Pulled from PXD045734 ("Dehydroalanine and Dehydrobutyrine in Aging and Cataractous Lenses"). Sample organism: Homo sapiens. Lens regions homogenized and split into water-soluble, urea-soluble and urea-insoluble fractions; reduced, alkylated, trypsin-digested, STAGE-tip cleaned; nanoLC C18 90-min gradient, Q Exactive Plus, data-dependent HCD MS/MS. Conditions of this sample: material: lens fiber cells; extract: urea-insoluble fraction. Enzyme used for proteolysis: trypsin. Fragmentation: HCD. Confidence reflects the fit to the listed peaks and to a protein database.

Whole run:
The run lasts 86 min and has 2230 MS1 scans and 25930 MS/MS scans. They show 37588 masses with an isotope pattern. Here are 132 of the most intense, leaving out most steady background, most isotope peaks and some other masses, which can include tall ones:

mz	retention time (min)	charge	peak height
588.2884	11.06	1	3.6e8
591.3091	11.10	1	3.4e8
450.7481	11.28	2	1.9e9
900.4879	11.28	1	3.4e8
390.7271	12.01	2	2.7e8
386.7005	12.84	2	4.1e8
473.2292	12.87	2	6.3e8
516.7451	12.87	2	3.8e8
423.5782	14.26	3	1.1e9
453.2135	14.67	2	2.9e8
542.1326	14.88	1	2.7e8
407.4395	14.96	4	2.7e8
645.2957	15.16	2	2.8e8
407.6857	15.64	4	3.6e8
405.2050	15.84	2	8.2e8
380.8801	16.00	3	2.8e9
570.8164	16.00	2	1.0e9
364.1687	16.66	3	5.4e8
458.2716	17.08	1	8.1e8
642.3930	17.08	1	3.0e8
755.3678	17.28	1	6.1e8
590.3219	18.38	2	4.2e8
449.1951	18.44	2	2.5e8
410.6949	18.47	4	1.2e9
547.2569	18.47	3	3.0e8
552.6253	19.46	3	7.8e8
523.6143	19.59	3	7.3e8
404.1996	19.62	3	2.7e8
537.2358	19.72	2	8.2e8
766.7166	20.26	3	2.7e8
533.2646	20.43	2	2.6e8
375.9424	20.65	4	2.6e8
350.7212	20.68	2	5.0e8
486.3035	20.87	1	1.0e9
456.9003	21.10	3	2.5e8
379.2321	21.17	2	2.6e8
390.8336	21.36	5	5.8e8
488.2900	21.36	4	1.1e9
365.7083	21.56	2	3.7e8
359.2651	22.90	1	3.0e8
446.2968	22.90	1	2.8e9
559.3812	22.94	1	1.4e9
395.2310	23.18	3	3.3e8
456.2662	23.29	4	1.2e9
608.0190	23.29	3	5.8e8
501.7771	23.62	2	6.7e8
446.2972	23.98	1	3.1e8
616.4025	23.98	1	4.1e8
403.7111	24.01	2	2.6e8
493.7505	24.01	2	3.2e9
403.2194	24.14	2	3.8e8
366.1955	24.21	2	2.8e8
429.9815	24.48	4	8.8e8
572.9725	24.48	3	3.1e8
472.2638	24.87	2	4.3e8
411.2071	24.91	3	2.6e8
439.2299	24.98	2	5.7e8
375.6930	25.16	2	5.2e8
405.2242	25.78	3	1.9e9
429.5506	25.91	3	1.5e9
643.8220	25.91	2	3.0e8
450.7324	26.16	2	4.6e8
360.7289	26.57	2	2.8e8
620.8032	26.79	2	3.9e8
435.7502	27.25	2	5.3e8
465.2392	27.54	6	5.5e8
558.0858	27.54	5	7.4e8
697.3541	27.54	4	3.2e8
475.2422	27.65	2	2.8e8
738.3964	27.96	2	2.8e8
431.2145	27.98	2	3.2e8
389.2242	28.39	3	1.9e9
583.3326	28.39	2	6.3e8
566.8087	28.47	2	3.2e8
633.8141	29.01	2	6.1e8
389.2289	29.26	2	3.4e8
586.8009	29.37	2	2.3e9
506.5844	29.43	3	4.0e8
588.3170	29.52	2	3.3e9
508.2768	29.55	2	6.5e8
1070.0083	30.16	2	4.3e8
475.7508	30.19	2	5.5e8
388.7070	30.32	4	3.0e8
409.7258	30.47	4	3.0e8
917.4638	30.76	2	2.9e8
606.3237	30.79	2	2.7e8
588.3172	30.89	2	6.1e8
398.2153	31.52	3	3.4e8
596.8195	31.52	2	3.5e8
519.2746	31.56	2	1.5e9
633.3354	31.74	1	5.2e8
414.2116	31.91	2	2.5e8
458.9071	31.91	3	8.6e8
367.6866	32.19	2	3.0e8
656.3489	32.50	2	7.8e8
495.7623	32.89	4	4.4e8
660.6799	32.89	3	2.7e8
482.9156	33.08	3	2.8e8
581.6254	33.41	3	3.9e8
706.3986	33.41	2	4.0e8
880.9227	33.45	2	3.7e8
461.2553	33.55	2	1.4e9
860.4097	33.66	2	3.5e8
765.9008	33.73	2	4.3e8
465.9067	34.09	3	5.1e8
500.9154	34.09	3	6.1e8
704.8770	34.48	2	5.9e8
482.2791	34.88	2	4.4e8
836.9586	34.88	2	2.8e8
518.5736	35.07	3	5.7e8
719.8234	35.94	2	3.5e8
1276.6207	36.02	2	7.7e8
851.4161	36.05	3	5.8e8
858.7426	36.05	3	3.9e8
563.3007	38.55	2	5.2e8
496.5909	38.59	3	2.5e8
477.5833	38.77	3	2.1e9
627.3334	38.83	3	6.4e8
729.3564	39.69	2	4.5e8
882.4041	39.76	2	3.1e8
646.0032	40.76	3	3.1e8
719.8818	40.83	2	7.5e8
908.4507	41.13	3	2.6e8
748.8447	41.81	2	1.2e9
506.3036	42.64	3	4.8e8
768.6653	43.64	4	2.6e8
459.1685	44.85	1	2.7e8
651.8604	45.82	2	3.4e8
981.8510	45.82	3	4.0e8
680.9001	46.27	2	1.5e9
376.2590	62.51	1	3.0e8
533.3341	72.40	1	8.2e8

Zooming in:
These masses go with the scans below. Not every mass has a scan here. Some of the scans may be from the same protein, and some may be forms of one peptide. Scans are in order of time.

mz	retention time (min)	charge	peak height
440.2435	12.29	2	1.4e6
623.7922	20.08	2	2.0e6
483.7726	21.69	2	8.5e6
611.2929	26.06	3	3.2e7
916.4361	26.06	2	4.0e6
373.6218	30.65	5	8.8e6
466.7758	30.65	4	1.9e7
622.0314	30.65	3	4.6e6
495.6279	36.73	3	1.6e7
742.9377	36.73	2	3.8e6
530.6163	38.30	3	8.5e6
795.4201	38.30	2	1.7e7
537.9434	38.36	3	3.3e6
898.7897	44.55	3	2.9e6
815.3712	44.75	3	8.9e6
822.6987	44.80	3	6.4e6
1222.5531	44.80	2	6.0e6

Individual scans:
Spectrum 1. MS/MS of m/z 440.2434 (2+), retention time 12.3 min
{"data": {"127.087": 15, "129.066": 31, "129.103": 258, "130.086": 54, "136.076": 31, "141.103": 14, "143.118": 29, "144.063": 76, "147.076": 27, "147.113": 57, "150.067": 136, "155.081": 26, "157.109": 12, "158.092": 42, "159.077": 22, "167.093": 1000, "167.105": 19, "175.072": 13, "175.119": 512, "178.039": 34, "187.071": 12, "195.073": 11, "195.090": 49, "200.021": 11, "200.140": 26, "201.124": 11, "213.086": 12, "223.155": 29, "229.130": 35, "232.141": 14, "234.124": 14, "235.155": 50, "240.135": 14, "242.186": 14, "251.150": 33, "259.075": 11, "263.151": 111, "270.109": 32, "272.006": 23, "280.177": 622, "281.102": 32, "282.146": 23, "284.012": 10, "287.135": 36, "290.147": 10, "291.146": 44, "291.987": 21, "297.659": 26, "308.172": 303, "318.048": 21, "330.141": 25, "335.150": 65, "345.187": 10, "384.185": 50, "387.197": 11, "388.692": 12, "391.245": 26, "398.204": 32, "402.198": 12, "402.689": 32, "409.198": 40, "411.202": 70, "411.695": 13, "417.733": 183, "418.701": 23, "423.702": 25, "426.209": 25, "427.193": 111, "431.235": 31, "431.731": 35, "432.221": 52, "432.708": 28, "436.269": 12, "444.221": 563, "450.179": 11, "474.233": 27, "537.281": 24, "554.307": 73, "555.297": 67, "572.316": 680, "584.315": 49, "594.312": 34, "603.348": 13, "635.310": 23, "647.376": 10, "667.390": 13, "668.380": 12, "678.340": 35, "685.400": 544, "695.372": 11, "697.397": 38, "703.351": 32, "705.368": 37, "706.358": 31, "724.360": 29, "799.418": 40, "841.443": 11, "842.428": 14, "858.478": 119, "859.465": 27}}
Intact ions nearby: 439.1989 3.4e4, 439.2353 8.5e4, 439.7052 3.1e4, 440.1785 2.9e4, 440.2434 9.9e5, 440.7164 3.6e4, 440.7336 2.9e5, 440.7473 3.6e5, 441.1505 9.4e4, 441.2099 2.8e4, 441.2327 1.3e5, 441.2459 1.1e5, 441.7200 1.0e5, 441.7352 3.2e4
Matched peaks: 127.09 internal PG-CO; 155.08 internal PG; 157.11 y1-H2O; 158.09 y1-NH3; 167.09 a1; 175.12 y1; 242.19 internal LK; 270.11 internal PGD; 280.18 a2; 290.15 y2; 308.17 b2; 330.14 y3-NH3; 398.20 internal KPGD; 426.21 y4-H2O; 427.19 y4-NH3; 431.24 prec-H2O 2+; 431.73 prec-NH3 2+; 436.27 b3; 444.22 y4; 554.31 y5-H2O; 572.32 y5; 667.39 y6-H2O; 668.38 y6-NH3; 685.40 y6; 705.37 b6
Peptide call: H[Carbamidomethyl]LKPGDR
Probability: 0.45
Other contenders: [Carbamidomethyl]-HLKPGDR 0.45
Localization is not certain.

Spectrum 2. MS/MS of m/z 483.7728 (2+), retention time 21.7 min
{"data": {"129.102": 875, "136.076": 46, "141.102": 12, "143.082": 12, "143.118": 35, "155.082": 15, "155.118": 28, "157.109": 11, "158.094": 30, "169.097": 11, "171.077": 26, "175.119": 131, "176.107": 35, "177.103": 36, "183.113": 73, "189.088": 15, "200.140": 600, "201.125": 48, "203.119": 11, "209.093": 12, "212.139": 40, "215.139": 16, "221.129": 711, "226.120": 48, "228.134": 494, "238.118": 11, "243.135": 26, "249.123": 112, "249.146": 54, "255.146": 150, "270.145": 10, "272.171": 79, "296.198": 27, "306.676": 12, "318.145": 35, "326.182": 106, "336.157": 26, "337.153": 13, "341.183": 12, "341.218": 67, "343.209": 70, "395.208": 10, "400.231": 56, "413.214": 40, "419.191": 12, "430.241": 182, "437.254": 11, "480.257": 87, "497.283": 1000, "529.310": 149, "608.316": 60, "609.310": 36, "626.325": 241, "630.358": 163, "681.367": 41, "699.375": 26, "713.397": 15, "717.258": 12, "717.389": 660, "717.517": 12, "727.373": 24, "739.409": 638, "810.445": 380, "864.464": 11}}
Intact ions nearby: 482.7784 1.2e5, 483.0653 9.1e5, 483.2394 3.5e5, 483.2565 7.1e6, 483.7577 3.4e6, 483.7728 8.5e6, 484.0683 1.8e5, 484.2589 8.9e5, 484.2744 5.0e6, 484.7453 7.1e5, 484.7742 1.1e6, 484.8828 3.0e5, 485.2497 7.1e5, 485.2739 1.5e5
Matched peaks: 129.10 a1; 141.10 internal AP-CO; 155.08 internal PG; 157.11 y1-H2O; 158.09 y1-NH3; 169.10 internal AP; 175.12 y1; 200.14 a2; 215.14 internal IE-CO; 226.12 internal PGA; 228.13 b2; 243.14 internal IE; 249.15 y5 2+; 255.15 y2-NH3; 272.17 y2; 326.18 y3-NH3; 341.22 b3; 343.21 y3; 400.23 y4; 480.26 y5-NH3; 497.28 y5; 608.32 y6-H2O; 626.33 y6; 739.41 y7; 810.45 y8
Peptide call: [Carbamidomethyl]-VAIEPGAPR
Probability: 0.90

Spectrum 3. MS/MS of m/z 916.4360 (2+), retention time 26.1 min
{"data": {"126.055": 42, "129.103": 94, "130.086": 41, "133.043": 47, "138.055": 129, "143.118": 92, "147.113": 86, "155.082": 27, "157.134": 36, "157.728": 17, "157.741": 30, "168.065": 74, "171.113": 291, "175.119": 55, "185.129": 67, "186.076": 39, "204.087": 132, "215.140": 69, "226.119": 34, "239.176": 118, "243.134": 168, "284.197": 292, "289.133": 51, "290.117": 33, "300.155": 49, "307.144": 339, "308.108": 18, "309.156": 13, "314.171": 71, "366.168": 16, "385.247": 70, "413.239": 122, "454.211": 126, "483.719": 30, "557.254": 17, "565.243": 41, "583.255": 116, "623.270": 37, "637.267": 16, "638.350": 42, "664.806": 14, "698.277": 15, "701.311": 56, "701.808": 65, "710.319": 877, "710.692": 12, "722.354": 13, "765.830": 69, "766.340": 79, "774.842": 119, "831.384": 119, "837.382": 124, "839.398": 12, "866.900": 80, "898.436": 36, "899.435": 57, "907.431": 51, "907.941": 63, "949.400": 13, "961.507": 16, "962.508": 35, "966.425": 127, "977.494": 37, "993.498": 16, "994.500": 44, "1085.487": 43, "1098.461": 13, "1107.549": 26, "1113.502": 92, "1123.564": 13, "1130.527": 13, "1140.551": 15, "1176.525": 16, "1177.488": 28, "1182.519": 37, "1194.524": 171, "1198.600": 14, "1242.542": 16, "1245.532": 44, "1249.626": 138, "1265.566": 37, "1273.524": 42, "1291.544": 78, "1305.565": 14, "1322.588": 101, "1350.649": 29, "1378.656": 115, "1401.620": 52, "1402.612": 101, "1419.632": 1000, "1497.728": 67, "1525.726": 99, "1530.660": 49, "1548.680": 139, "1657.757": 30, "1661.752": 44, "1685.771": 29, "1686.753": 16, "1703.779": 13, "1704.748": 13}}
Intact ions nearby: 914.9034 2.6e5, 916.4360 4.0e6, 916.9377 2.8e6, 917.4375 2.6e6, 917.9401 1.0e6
Matched peaks: 129.10 y1-H2O; 130.09 y1-NH3; 133.04 imm C(cam); 143.12 a2; 147.11 y1; 155.08 internal PG; 157.13 internal AI-CO; 171.11 b2; 185.13 internal AI; 215.14 internal IE-CO; 226.12 internal PGA; 243.13 internal IE; 284.20 b3; 289.13 y2-H2O; 290.12 y2-NH3; 307.14 y2; 308.11 internal FC[Carbamidomethyl]; 314.17 internal AIE; 385.25 a4; 413.24 b4; 454.21 y3; 565.24 y4-H2O; 583.26 y4; 638.35 b7; 698.28 y5; 701.31 y12-H2O 2+; 701.81 y12-NH3 2+; 710.32 y12 2+; 765.83 y13-H2O 2+; 774.84 y13 2+; 831.38 y14 2+; 866.90 y15 2+; 907.43 prec-H2O 2+; 1177.49 y9-NH3; 1194.52 y9; 1249.63 b12; 1265.57 y10; 1305.57 y11-NH3; 1322.59 y11; 1378.66 b13; 1401.62 y12-H2O; 1402.61 y12-NH3; 1419.63 y12; 1497.73 a14; 1525.73 b14; 1530.66 y13-H2O; 1548.68 y13; 1657.76 a15; 1661.75 y14; 1685.77 b15
Peptide call: VAIEPGAPRENDEFC[Carbamidomethyl]K
Probability: 0.99

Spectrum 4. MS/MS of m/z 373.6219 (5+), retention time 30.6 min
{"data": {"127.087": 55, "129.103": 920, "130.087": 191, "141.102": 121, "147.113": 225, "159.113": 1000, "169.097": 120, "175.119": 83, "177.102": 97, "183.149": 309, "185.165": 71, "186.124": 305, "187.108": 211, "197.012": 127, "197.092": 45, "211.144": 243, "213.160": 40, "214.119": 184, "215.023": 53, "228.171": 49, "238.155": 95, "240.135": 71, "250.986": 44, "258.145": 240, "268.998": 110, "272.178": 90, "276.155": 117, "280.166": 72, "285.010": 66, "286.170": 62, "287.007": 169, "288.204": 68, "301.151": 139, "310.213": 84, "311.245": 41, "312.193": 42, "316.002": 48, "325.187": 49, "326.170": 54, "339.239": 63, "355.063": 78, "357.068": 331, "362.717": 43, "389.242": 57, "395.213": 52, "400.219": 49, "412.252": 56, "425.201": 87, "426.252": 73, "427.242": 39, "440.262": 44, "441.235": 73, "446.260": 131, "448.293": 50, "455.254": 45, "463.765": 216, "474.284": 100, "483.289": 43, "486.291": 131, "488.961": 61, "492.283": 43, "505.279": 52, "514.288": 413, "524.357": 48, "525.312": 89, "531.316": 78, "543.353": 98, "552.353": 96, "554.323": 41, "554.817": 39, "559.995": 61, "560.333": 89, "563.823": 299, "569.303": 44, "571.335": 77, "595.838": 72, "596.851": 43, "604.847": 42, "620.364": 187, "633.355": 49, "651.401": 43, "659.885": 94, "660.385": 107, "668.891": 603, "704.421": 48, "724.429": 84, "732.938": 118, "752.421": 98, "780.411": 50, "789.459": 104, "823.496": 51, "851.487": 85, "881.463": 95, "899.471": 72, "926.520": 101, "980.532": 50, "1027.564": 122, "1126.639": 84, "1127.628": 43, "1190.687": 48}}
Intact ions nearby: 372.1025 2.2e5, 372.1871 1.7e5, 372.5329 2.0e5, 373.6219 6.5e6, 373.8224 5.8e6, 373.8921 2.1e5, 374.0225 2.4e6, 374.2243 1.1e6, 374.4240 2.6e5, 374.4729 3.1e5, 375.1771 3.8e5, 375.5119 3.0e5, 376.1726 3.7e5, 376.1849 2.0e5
Matched peaks: 129.10 y1-H2O; 130.09 y1-NH3; 147.11 y1; 159.11 a2; 169.10 b2-H2O; 183.15 internal PL-CO; 185.17 internal LV-CO; 186.12 internal VN-CO; 187.11 b2; 211.14 internal PL; 213.16 internal LV; 214.12 internal VN; 228.17 internal VK; 258.15 y2-H2O; 276.16 y2; 301.15 b3; 310.21 internal PLV; 339.24 internal KPL; 389.24 y3; 395.21 internal THR; 400.22 b4; 441.24 internal HRF; 446.26 y11 3+; 455.25 y7-NH3 2+; 463.77 y7 2+; 486.29 y4; 488.96 y12 3+; 505.28 y8-H2O 2+; 514.29 y8 2+; 554.82 y9-H2O 2+; 560.00 y14 3+; 560.33 y14 3+ isotope; 563.82 y9 2+; 620.36 y10 2+; 633.36 y5; 659.89 y11-H2O 2+; 660.39 y11-H2O 2+ isotope; 668.89 y11 2+; 704.42 internal PLVTHR; 724.43 y12-NH3 2+; 732.94 y12 2+; 789.46 y6; 926.52 y7; 1027.56 y8; 1126.64 y9
Peptide call: SVNVKPLVTHRFPLEK
Probability: 0.99

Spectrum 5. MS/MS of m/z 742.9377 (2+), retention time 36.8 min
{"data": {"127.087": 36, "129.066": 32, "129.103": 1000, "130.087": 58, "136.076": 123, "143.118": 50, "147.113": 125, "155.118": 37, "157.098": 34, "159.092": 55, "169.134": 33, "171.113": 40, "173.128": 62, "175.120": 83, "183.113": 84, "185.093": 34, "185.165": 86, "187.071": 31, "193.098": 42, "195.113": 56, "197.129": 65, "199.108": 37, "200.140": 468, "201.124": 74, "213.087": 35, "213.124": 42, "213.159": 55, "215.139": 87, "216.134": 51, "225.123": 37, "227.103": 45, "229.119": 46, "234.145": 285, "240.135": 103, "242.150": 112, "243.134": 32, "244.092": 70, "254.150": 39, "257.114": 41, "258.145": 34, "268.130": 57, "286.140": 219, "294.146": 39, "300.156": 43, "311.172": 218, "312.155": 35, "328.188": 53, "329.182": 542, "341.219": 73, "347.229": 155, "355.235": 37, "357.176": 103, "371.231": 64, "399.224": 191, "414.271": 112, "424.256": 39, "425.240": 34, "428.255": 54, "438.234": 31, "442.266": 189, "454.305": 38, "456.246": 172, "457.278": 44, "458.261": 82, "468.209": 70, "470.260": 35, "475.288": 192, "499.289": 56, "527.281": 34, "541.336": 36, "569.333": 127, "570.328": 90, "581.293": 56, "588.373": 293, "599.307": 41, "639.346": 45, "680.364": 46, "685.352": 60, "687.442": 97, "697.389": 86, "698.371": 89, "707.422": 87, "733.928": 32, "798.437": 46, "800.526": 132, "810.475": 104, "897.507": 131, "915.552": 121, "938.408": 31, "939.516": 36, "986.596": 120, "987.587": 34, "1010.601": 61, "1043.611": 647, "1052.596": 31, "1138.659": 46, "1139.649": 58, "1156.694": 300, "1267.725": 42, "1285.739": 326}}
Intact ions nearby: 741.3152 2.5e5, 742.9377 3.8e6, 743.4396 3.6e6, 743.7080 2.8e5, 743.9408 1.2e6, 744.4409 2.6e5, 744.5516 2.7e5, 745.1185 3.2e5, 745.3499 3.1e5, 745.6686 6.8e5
Matched peaks: 129.07 internal GA; 129.10 y1-H2O; 130.09 y1-NH3; 143.12 internal IG-CO; 147.11 y1; 171.11 internal IG; 173.13 internal IS-CO; 183.11 b2-NH3; 185.17 internal LV-CO; 187.07 internal AD; 200.14 b2; 201.12 internal IS; 213.16 internal LV; 215.14 internal EI-CO; 216.13 y2-H2O; 225.12 internal EI-H2O; 229.12 internal DL; 234.15 y2; 240.14 internal KE-H2O; 242.15 internal LQ; 243.13 internal EI; 244.09 internal GAD; 258.15 internal KE; 300.16 internal EIG; 311.17 b3-H2O; 312.16 b3-NH3; 328.19 internal DLV; 329.18 b3; 341.22 internal VLQ; 347.23 y3; 355.24 internal LQI; 357.18 internal IGAD; 371.23 internal KEI; 399.22 internal ADLV; 414.27 a4; 424.26 b4-H2O; 425.24 b4-NH3; 442.27 b4; 454.31 internal LVLQ; 457.28 y4-H2O; 458.26 y4-NH3; 475.29 y4; 499.29 b5; 570.33 b6; 588.37 y5; 685.35 b7; 687.44 y6; 707.42 y13 2+; 733.93 prec-H2O 2+; 798.44 b8; 800.53 y7; 897.51 b9; 915.55 y8; 986.60 y9; 1043.61 y10; 1138.66 b11; 1156.69 y11; 1267.73 y12-H2O; 1285.74 y12
Peptide call: AKEIGADLVLQISK
Probability: 0.99

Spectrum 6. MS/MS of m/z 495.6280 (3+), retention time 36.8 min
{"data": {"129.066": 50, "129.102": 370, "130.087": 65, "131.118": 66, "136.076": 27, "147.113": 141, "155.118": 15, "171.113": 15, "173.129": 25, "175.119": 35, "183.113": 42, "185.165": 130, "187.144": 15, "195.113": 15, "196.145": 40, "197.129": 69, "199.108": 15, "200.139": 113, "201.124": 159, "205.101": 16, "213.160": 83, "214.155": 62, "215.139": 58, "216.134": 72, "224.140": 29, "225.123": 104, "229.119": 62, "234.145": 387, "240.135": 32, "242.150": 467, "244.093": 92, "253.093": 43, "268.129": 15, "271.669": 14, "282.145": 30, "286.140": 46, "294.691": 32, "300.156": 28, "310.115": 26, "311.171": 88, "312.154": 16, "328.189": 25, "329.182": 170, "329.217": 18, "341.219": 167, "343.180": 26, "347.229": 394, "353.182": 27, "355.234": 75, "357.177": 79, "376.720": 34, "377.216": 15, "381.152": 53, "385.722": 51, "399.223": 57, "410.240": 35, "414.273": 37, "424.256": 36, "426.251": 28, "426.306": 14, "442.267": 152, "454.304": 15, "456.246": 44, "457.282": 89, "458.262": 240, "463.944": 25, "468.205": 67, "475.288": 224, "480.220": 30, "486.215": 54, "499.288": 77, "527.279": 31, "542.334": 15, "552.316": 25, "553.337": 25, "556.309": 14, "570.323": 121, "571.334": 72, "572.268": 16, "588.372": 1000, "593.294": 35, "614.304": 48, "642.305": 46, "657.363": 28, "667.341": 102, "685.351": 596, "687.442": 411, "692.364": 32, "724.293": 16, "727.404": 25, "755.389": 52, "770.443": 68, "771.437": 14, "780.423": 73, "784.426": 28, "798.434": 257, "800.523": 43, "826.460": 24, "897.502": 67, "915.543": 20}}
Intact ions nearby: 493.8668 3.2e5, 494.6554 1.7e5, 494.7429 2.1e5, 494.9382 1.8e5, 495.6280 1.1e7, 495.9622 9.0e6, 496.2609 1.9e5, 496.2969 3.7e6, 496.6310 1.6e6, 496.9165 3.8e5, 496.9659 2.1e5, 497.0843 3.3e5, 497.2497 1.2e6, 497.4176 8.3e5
Same neutral mass as scan 5, at another charge and at about the same time. The peaks in common include scan 5's b9, y1, y2, y3, y4, y5, y6 and y7.
Matched peaks: 129.07 internal GA; 129.10 y1-H2O; 130.09 y1-NH3; 147.11 y1; 171.11 internal IG; 173.13 internal IS-CO; 183.11 b2-NH3; 185.17 internal LV-CO; 200.14 b2; 201.12 internal IS; 213.16 internal LV; 214.16 internal LQ-CO; 216.13 y2-H2O; 229.12 internal DL; 234.15 y2; 242.15 internal LQ; 244.09 internal GAD; 282.15 internal EIG-H2O; 294.69 y5 2+; 300.16 internal EIG; 311.17 b3-H2O; 312.15 b3-NH3; 328.19 internal DLV; 329.18 b3; 329.22 y3-H2O; 341.22 internal VLQ; 343.18 b7 2+; 347.23 y3; 355.23 internal LQI; 357.18 internal IGAD; 399.22 internal ADLV; 414.27 a4; 424.26 b4-H2O; 442.27 b4; 454.30 internal LVLQ; 458.26 y4-NH3; 475.29 y4; 499.29 b5; 542.33 a6; 552.32 b6-H2O; 570.32 b6; 588.37 y5; 667.34 b7-H2O; 685.35 b7; 687.44 y6; 770.44 a8; 780.42 b8-H2O; 798.43 b8; 800.52 y7; 897.50 b9
Peptide call: AKEIGADLVLQISK
Probability: 0.99

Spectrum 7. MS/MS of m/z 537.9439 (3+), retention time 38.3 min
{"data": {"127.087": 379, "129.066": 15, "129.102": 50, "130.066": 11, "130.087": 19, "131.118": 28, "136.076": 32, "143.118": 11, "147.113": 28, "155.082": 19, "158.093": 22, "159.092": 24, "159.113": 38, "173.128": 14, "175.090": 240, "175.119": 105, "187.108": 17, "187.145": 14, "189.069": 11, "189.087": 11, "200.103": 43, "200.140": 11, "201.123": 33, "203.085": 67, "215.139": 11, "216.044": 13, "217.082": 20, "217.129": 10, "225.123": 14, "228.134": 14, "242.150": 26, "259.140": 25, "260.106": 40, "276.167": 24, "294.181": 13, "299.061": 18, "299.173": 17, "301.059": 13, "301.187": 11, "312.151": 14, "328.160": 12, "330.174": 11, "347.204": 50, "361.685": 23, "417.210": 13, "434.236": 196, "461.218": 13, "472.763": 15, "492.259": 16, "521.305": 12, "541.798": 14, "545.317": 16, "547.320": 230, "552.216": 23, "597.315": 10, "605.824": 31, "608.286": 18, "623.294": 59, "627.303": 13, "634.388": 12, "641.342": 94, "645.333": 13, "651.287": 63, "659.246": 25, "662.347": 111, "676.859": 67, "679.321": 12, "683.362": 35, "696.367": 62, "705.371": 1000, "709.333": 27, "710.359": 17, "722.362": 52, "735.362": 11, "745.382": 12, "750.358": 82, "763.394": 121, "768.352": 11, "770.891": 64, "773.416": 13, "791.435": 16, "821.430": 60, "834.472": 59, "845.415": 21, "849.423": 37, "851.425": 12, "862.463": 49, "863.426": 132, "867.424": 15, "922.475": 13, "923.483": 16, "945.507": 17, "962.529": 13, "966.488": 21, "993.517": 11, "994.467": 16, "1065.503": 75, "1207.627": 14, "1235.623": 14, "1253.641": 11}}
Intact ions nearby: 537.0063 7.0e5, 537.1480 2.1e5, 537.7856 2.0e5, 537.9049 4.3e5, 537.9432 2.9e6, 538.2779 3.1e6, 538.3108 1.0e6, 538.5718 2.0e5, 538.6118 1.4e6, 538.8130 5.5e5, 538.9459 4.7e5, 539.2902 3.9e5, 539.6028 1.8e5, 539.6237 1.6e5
Matched peaks: nothing assigned
Peptide call: unknown

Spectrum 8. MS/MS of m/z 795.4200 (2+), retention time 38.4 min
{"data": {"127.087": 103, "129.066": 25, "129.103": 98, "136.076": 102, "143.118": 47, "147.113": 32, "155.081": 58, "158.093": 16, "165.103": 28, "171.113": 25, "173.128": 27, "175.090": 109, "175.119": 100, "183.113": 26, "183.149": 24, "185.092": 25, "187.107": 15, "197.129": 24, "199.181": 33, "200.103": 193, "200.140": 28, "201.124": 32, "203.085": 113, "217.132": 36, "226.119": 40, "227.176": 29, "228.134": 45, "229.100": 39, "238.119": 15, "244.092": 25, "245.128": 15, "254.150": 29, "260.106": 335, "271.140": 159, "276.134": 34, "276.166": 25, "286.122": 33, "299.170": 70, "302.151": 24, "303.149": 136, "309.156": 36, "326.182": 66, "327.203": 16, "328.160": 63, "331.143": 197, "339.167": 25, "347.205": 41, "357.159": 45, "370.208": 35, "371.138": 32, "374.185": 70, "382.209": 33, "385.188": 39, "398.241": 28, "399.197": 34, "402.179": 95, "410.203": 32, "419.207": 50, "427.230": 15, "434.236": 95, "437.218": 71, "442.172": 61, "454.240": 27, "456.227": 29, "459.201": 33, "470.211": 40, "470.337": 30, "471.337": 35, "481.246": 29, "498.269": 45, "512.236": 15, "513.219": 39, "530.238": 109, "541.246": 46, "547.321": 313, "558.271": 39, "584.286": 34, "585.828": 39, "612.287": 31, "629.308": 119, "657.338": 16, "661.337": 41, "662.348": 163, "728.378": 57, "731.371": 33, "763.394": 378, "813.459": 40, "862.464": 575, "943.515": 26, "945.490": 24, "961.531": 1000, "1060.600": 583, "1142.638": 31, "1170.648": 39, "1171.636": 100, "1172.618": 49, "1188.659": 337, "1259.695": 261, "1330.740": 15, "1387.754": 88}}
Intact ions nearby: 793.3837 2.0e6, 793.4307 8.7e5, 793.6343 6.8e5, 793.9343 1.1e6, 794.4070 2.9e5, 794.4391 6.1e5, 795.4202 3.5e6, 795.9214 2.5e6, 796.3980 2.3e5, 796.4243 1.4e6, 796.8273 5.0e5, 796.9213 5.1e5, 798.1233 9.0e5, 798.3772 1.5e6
Matched peaks: 129.07 internal GA; 158.09 y1-NH3; 173.13 internal VT-CO; 175.09 a2; 175.12 y1; 183.11 internal VT-H2O; 200.10 internal AQ; 200.14 internal QV-CO; 201.12 internal VT; 203.09 b2; 228.13 internal QV; 260.11 b3; 271.14 internal AAQ; 276.17 y2; 299.17 internal AQV; 303.15 a4; 327.20 internal QVV; 328.16 internal GAAQ; 331.14 b4; 347.21 y3; 370.21 internal AAQV; 374.19 a5; 398.24 internal AQVV; 402.18 b5; 434.24 y4; 530.24 b6; 547.32 y5; 585.83 y11-H2O 2+; 612.29 b7-NH3; 629.31 b7; 662.35 y6; 728.38 b8; 763.39 y7; 862.46 y8; 943.52 y9-H2O; 961.53 y9; 1060.60 y10; 1170.65 y11-H2O; 1171.64 y11-NH3; 1188.66 y11; 1259.70 y12; 1330.74 y13; 1387.75 y14
Peptide call: AMGAAQVVVTDLSATR
Probability: 0.99

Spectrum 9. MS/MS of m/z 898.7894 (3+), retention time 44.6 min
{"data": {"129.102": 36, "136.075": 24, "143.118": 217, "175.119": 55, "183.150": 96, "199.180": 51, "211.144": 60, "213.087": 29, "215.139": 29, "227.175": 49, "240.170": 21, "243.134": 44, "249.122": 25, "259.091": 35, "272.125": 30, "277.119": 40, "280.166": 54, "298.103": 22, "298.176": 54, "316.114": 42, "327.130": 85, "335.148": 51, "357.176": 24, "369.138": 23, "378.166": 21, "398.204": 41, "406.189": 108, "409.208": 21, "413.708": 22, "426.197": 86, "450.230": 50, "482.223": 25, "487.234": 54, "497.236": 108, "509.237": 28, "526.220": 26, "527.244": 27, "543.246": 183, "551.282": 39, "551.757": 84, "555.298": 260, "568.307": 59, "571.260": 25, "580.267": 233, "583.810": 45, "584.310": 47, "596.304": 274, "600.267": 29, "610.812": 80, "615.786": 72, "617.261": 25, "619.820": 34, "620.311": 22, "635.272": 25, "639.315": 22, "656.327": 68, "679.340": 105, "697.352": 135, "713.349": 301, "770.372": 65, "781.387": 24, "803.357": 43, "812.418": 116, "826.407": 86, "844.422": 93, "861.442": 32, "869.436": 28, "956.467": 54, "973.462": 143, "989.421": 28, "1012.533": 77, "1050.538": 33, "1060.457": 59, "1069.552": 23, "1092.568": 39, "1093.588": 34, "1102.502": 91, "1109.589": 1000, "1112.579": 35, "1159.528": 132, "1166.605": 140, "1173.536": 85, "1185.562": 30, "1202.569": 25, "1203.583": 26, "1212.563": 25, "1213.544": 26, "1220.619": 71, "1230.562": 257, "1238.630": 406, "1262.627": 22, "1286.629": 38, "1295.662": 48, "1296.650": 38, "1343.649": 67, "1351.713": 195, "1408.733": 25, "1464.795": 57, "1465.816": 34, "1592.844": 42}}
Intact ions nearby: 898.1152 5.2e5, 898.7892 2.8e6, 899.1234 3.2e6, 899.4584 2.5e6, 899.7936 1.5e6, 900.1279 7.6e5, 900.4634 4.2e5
Matched peaks: 143.12 a1; 175.12 y1; 183.15 internal PL-CO; 199.18 internal LI-CO; 211.14 internal PL; 213.09 internal PD; 215.14 internal IE-CO; 227.18 internal LI; 240.17 a2; 243.13 internal IE; 249.12 internal TF; 259.09 internal EE; 272.13 y4 2+; 277.12 internal FE; 280.17 internal PLS-H2O; 298.10 internal EEG-H2O; 298.18 internal PLS; 316.11 internal EEG; 327.13 internal PDN; 335.15 y2; 357.18 y6 2+; 378.17 internal TFE; 398.20 y7-NH3 2+; 406.19 y3; 426.20 internal PDNV; 450.23 y8 2+; 497.24 b4; 526.22 y4-NH3; 527.24 internal PDNVT; 543.25 y4; 555.30 y10 2+; 568.31 a5; 596.30 b5; 610.81 y11-H2O 2+; 619.82 y11 2+; 656.33 y5; 679.34 b6-H2O; 697.35 b6; 713.35 y6; 812.42 y7; 826.41 b7-H2O; 844.42 b7; 973.46 b8; 1012.53 y9; 1092.57 y10-NH3; 1102.50 b9; 1109.59 y10; 1159.53 b10; 1202.57 a11; 1212.56 b11-H2O; 1213.54 b11-NH3; 1220.62 y11-H2O; 1230.56 b11; 1238.63 y11; 1262.63 y23 2+; 1343.65 b12; 1351.71 y12; 1464.80 y13; 1592.84 y15
Peptide call: [Carbamidomethyl]-LPDNVTFEEGALIEPLSVGIHAC[Carbamidomethyl]R
Probability: 0.70

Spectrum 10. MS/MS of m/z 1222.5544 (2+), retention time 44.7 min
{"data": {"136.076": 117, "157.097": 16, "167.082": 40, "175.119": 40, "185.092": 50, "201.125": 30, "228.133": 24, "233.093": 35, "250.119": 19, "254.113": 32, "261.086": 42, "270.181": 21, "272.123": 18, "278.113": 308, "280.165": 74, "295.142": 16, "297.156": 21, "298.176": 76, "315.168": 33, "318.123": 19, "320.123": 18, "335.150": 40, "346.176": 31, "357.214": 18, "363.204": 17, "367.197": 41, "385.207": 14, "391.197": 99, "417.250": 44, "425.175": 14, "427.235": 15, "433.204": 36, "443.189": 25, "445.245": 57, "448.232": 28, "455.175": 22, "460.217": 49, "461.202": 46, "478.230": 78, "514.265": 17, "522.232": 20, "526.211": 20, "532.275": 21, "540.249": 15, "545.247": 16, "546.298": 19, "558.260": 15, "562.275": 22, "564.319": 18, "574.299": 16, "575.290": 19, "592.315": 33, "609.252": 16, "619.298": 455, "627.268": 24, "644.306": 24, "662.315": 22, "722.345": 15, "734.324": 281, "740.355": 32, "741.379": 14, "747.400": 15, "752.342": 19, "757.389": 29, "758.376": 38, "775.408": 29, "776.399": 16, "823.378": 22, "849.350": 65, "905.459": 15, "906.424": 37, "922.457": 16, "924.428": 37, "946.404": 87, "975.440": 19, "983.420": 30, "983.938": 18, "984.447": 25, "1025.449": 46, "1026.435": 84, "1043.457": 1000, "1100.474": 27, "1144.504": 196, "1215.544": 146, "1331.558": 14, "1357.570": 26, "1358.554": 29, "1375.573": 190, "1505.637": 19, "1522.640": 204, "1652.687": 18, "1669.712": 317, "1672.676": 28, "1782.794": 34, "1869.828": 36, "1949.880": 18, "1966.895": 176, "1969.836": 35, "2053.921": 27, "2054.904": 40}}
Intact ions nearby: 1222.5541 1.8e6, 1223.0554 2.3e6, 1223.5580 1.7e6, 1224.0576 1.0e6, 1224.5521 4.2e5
Matched peaks: 136.08 imm Y; 157.10 internal SP-CO; 167.08 internal SP-H2O; 175.12 y1; 185.09 internal SP; 201.13 internal LS; 228.13 internal NL; 250.12 a2; 254.11 internal SPS-H2O; 261.09 b2-NH3; 272.12 internal SPS; 278.11 b2; 280.17 internal LSP-H2O; 295.14 internal FF; 297.16 internal NLS-H2O; 298.18 internal LSP; 315.17 internal NLS; 318.12 y2-NH3; 335.15 y2; 363.20 a3; 367.20 internal ATPP; 385.21 internal LSPS; 391.20 b3; 445.25 internal PSIF; 448.23 y3; 455.18 internal FFC[Carbamidomethyl]; 460.22 b4-H2O; 461.20 b4-NH3; 478.23 b4; 526.21 internal FFC[Carbamidomethyl]A; 545.25 y4-NH3; 558.26 b5-NH3; 562.28 y4; 592.32 internal PSIFF; 619.30 y5; 644.31 b6-H2O; 662.32 b6; 734.32 y6; 752.34 internal PSIFFC[Carbamidomethyl]; 757.39 b7-H2O; 758.38 b7-NH3; 849.35 y7; 946.40 y8; 983.94 y17 2+; 984.45 y17 2+ isotope; 1025.45 y9-H2O; 1026.44 y9-NH3; 1043.46 y9; 1144.50 y10; 1215.54 y11; 1357.57 y12-H2O; 1358.55 y12-NH3; 1375.57 y12; 1522.64 y13; 1652.69 y14-NH3; 1669.71 y14; 1782.79 y15; 1869.83 y16; 1966.90 y17; 2053.92 y18
Peptide call: YNLSPSIFFC[Carbamidomethyl]ATPPDDGNLC[Carbamidomethyl]R
Probability: 0.99

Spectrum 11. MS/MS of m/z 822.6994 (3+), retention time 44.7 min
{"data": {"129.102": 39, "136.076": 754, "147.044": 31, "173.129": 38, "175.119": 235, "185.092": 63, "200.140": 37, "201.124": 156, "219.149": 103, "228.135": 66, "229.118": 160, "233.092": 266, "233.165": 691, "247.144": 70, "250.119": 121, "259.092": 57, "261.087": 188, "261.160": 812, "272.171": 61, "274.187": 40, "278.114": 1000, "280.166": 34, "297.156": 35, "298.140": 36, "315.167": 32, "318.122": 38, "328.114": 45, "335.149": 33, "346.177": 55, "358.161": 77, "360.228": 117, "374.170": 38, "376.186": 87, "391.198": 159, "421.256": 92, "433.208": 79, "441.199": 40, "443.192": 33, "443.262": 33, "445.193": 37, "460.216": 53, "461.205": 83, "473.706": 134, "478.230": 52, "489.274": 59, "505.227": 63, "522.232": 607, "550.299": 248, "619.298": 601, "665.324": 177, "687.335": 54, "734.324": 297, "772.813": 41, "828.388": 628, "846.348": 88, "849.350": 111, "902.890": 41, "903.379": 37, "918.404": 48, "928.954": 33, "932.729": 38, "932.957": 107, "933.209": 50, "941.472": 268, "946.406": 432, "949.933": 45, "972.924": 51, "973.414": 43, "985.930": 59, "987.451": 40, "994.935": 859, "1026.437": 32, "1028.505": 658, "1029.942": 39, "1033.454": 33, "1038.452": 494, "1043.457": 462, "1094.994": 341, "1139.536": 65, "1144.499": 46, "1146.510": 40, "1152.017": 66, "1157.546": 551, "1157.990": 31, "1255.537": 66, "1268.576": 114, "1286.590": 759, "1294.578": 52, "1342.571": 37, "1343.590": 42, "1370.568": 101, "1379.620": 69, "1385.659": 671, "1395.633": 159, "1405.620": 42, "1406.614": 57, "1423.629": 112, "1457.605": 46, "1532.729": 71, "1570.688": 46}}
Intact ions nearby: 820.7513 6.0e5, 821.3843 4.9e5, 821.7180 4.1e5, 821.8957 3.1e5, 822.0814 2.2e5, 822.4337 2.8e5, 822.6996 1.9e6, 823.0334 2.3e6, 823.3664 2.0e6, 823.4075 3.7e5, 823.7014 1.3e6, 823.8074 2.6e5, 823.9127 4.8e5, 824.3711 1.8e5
Matched peaks: nothing assigned
Peptide call: unassigned

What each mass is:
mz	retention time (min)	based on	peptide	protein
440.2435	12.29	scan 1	H[Carbamidomethyl]LKPGDR (site uncertain)	SORD
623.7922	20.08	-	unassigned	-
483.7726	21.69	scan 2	[Carbamidomethyl]-VAIEPGAPR	SORD
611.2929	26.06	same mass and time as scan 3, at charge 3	VAIEPGAPRENDEFC[Carbamidomethyl]K	SORD
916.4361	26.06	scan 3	VAIEPGAPRENDEFC[Carbamidomethyl]K	SORD
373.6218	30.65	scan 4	SVNVKPLVTHRFPLEK	SORD
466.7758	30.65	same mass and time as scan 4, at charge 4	SVNVKPLVTHRFPLEK	SORD
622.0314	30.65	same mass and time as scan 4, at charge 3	SVNVKPLVTHRFPLEK	SORD
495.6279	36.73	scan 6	AKEIGADLVLQISK	SORD
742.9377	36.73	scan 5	AKEIGADLVLQISK	SORD
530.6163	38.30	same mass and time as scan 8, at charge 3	AMGAAQVVVTDLSATR	SORD
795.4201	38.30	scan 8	AMGAAQVVVTDLSATR	SORD
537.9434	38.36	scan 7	unassigned	-
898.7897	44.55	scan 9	[Carbamidomethyl]-LPDNVTFEEGALIEPLSVGIHAC[Carbamidomethyl]R (uncertain)	SORD, if the peptide is right
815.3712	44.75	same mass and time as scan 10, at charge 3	YNLSPSIFFC[Carbamidomethyl]ATPPDDGNLC[Carbamidomethyl]R	SORD
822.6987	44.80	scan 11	unassigned	-
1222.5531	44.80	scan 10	YNLSPSIFFC[Carbamidomethyl]ATPPDDGNLC[Carbamidomethyl]R	SORD

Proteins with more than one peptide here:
- Scans 1, 2, 3, 4, 5, 6, 8 and 10: 7 peptides of Sorbitol dehydrogenase (SORD, Q00796). These scans cover residues 85-107, 111-131, 194-209, 213-226 and 315-330 of its 357 residues. Scan 9 may belong here too.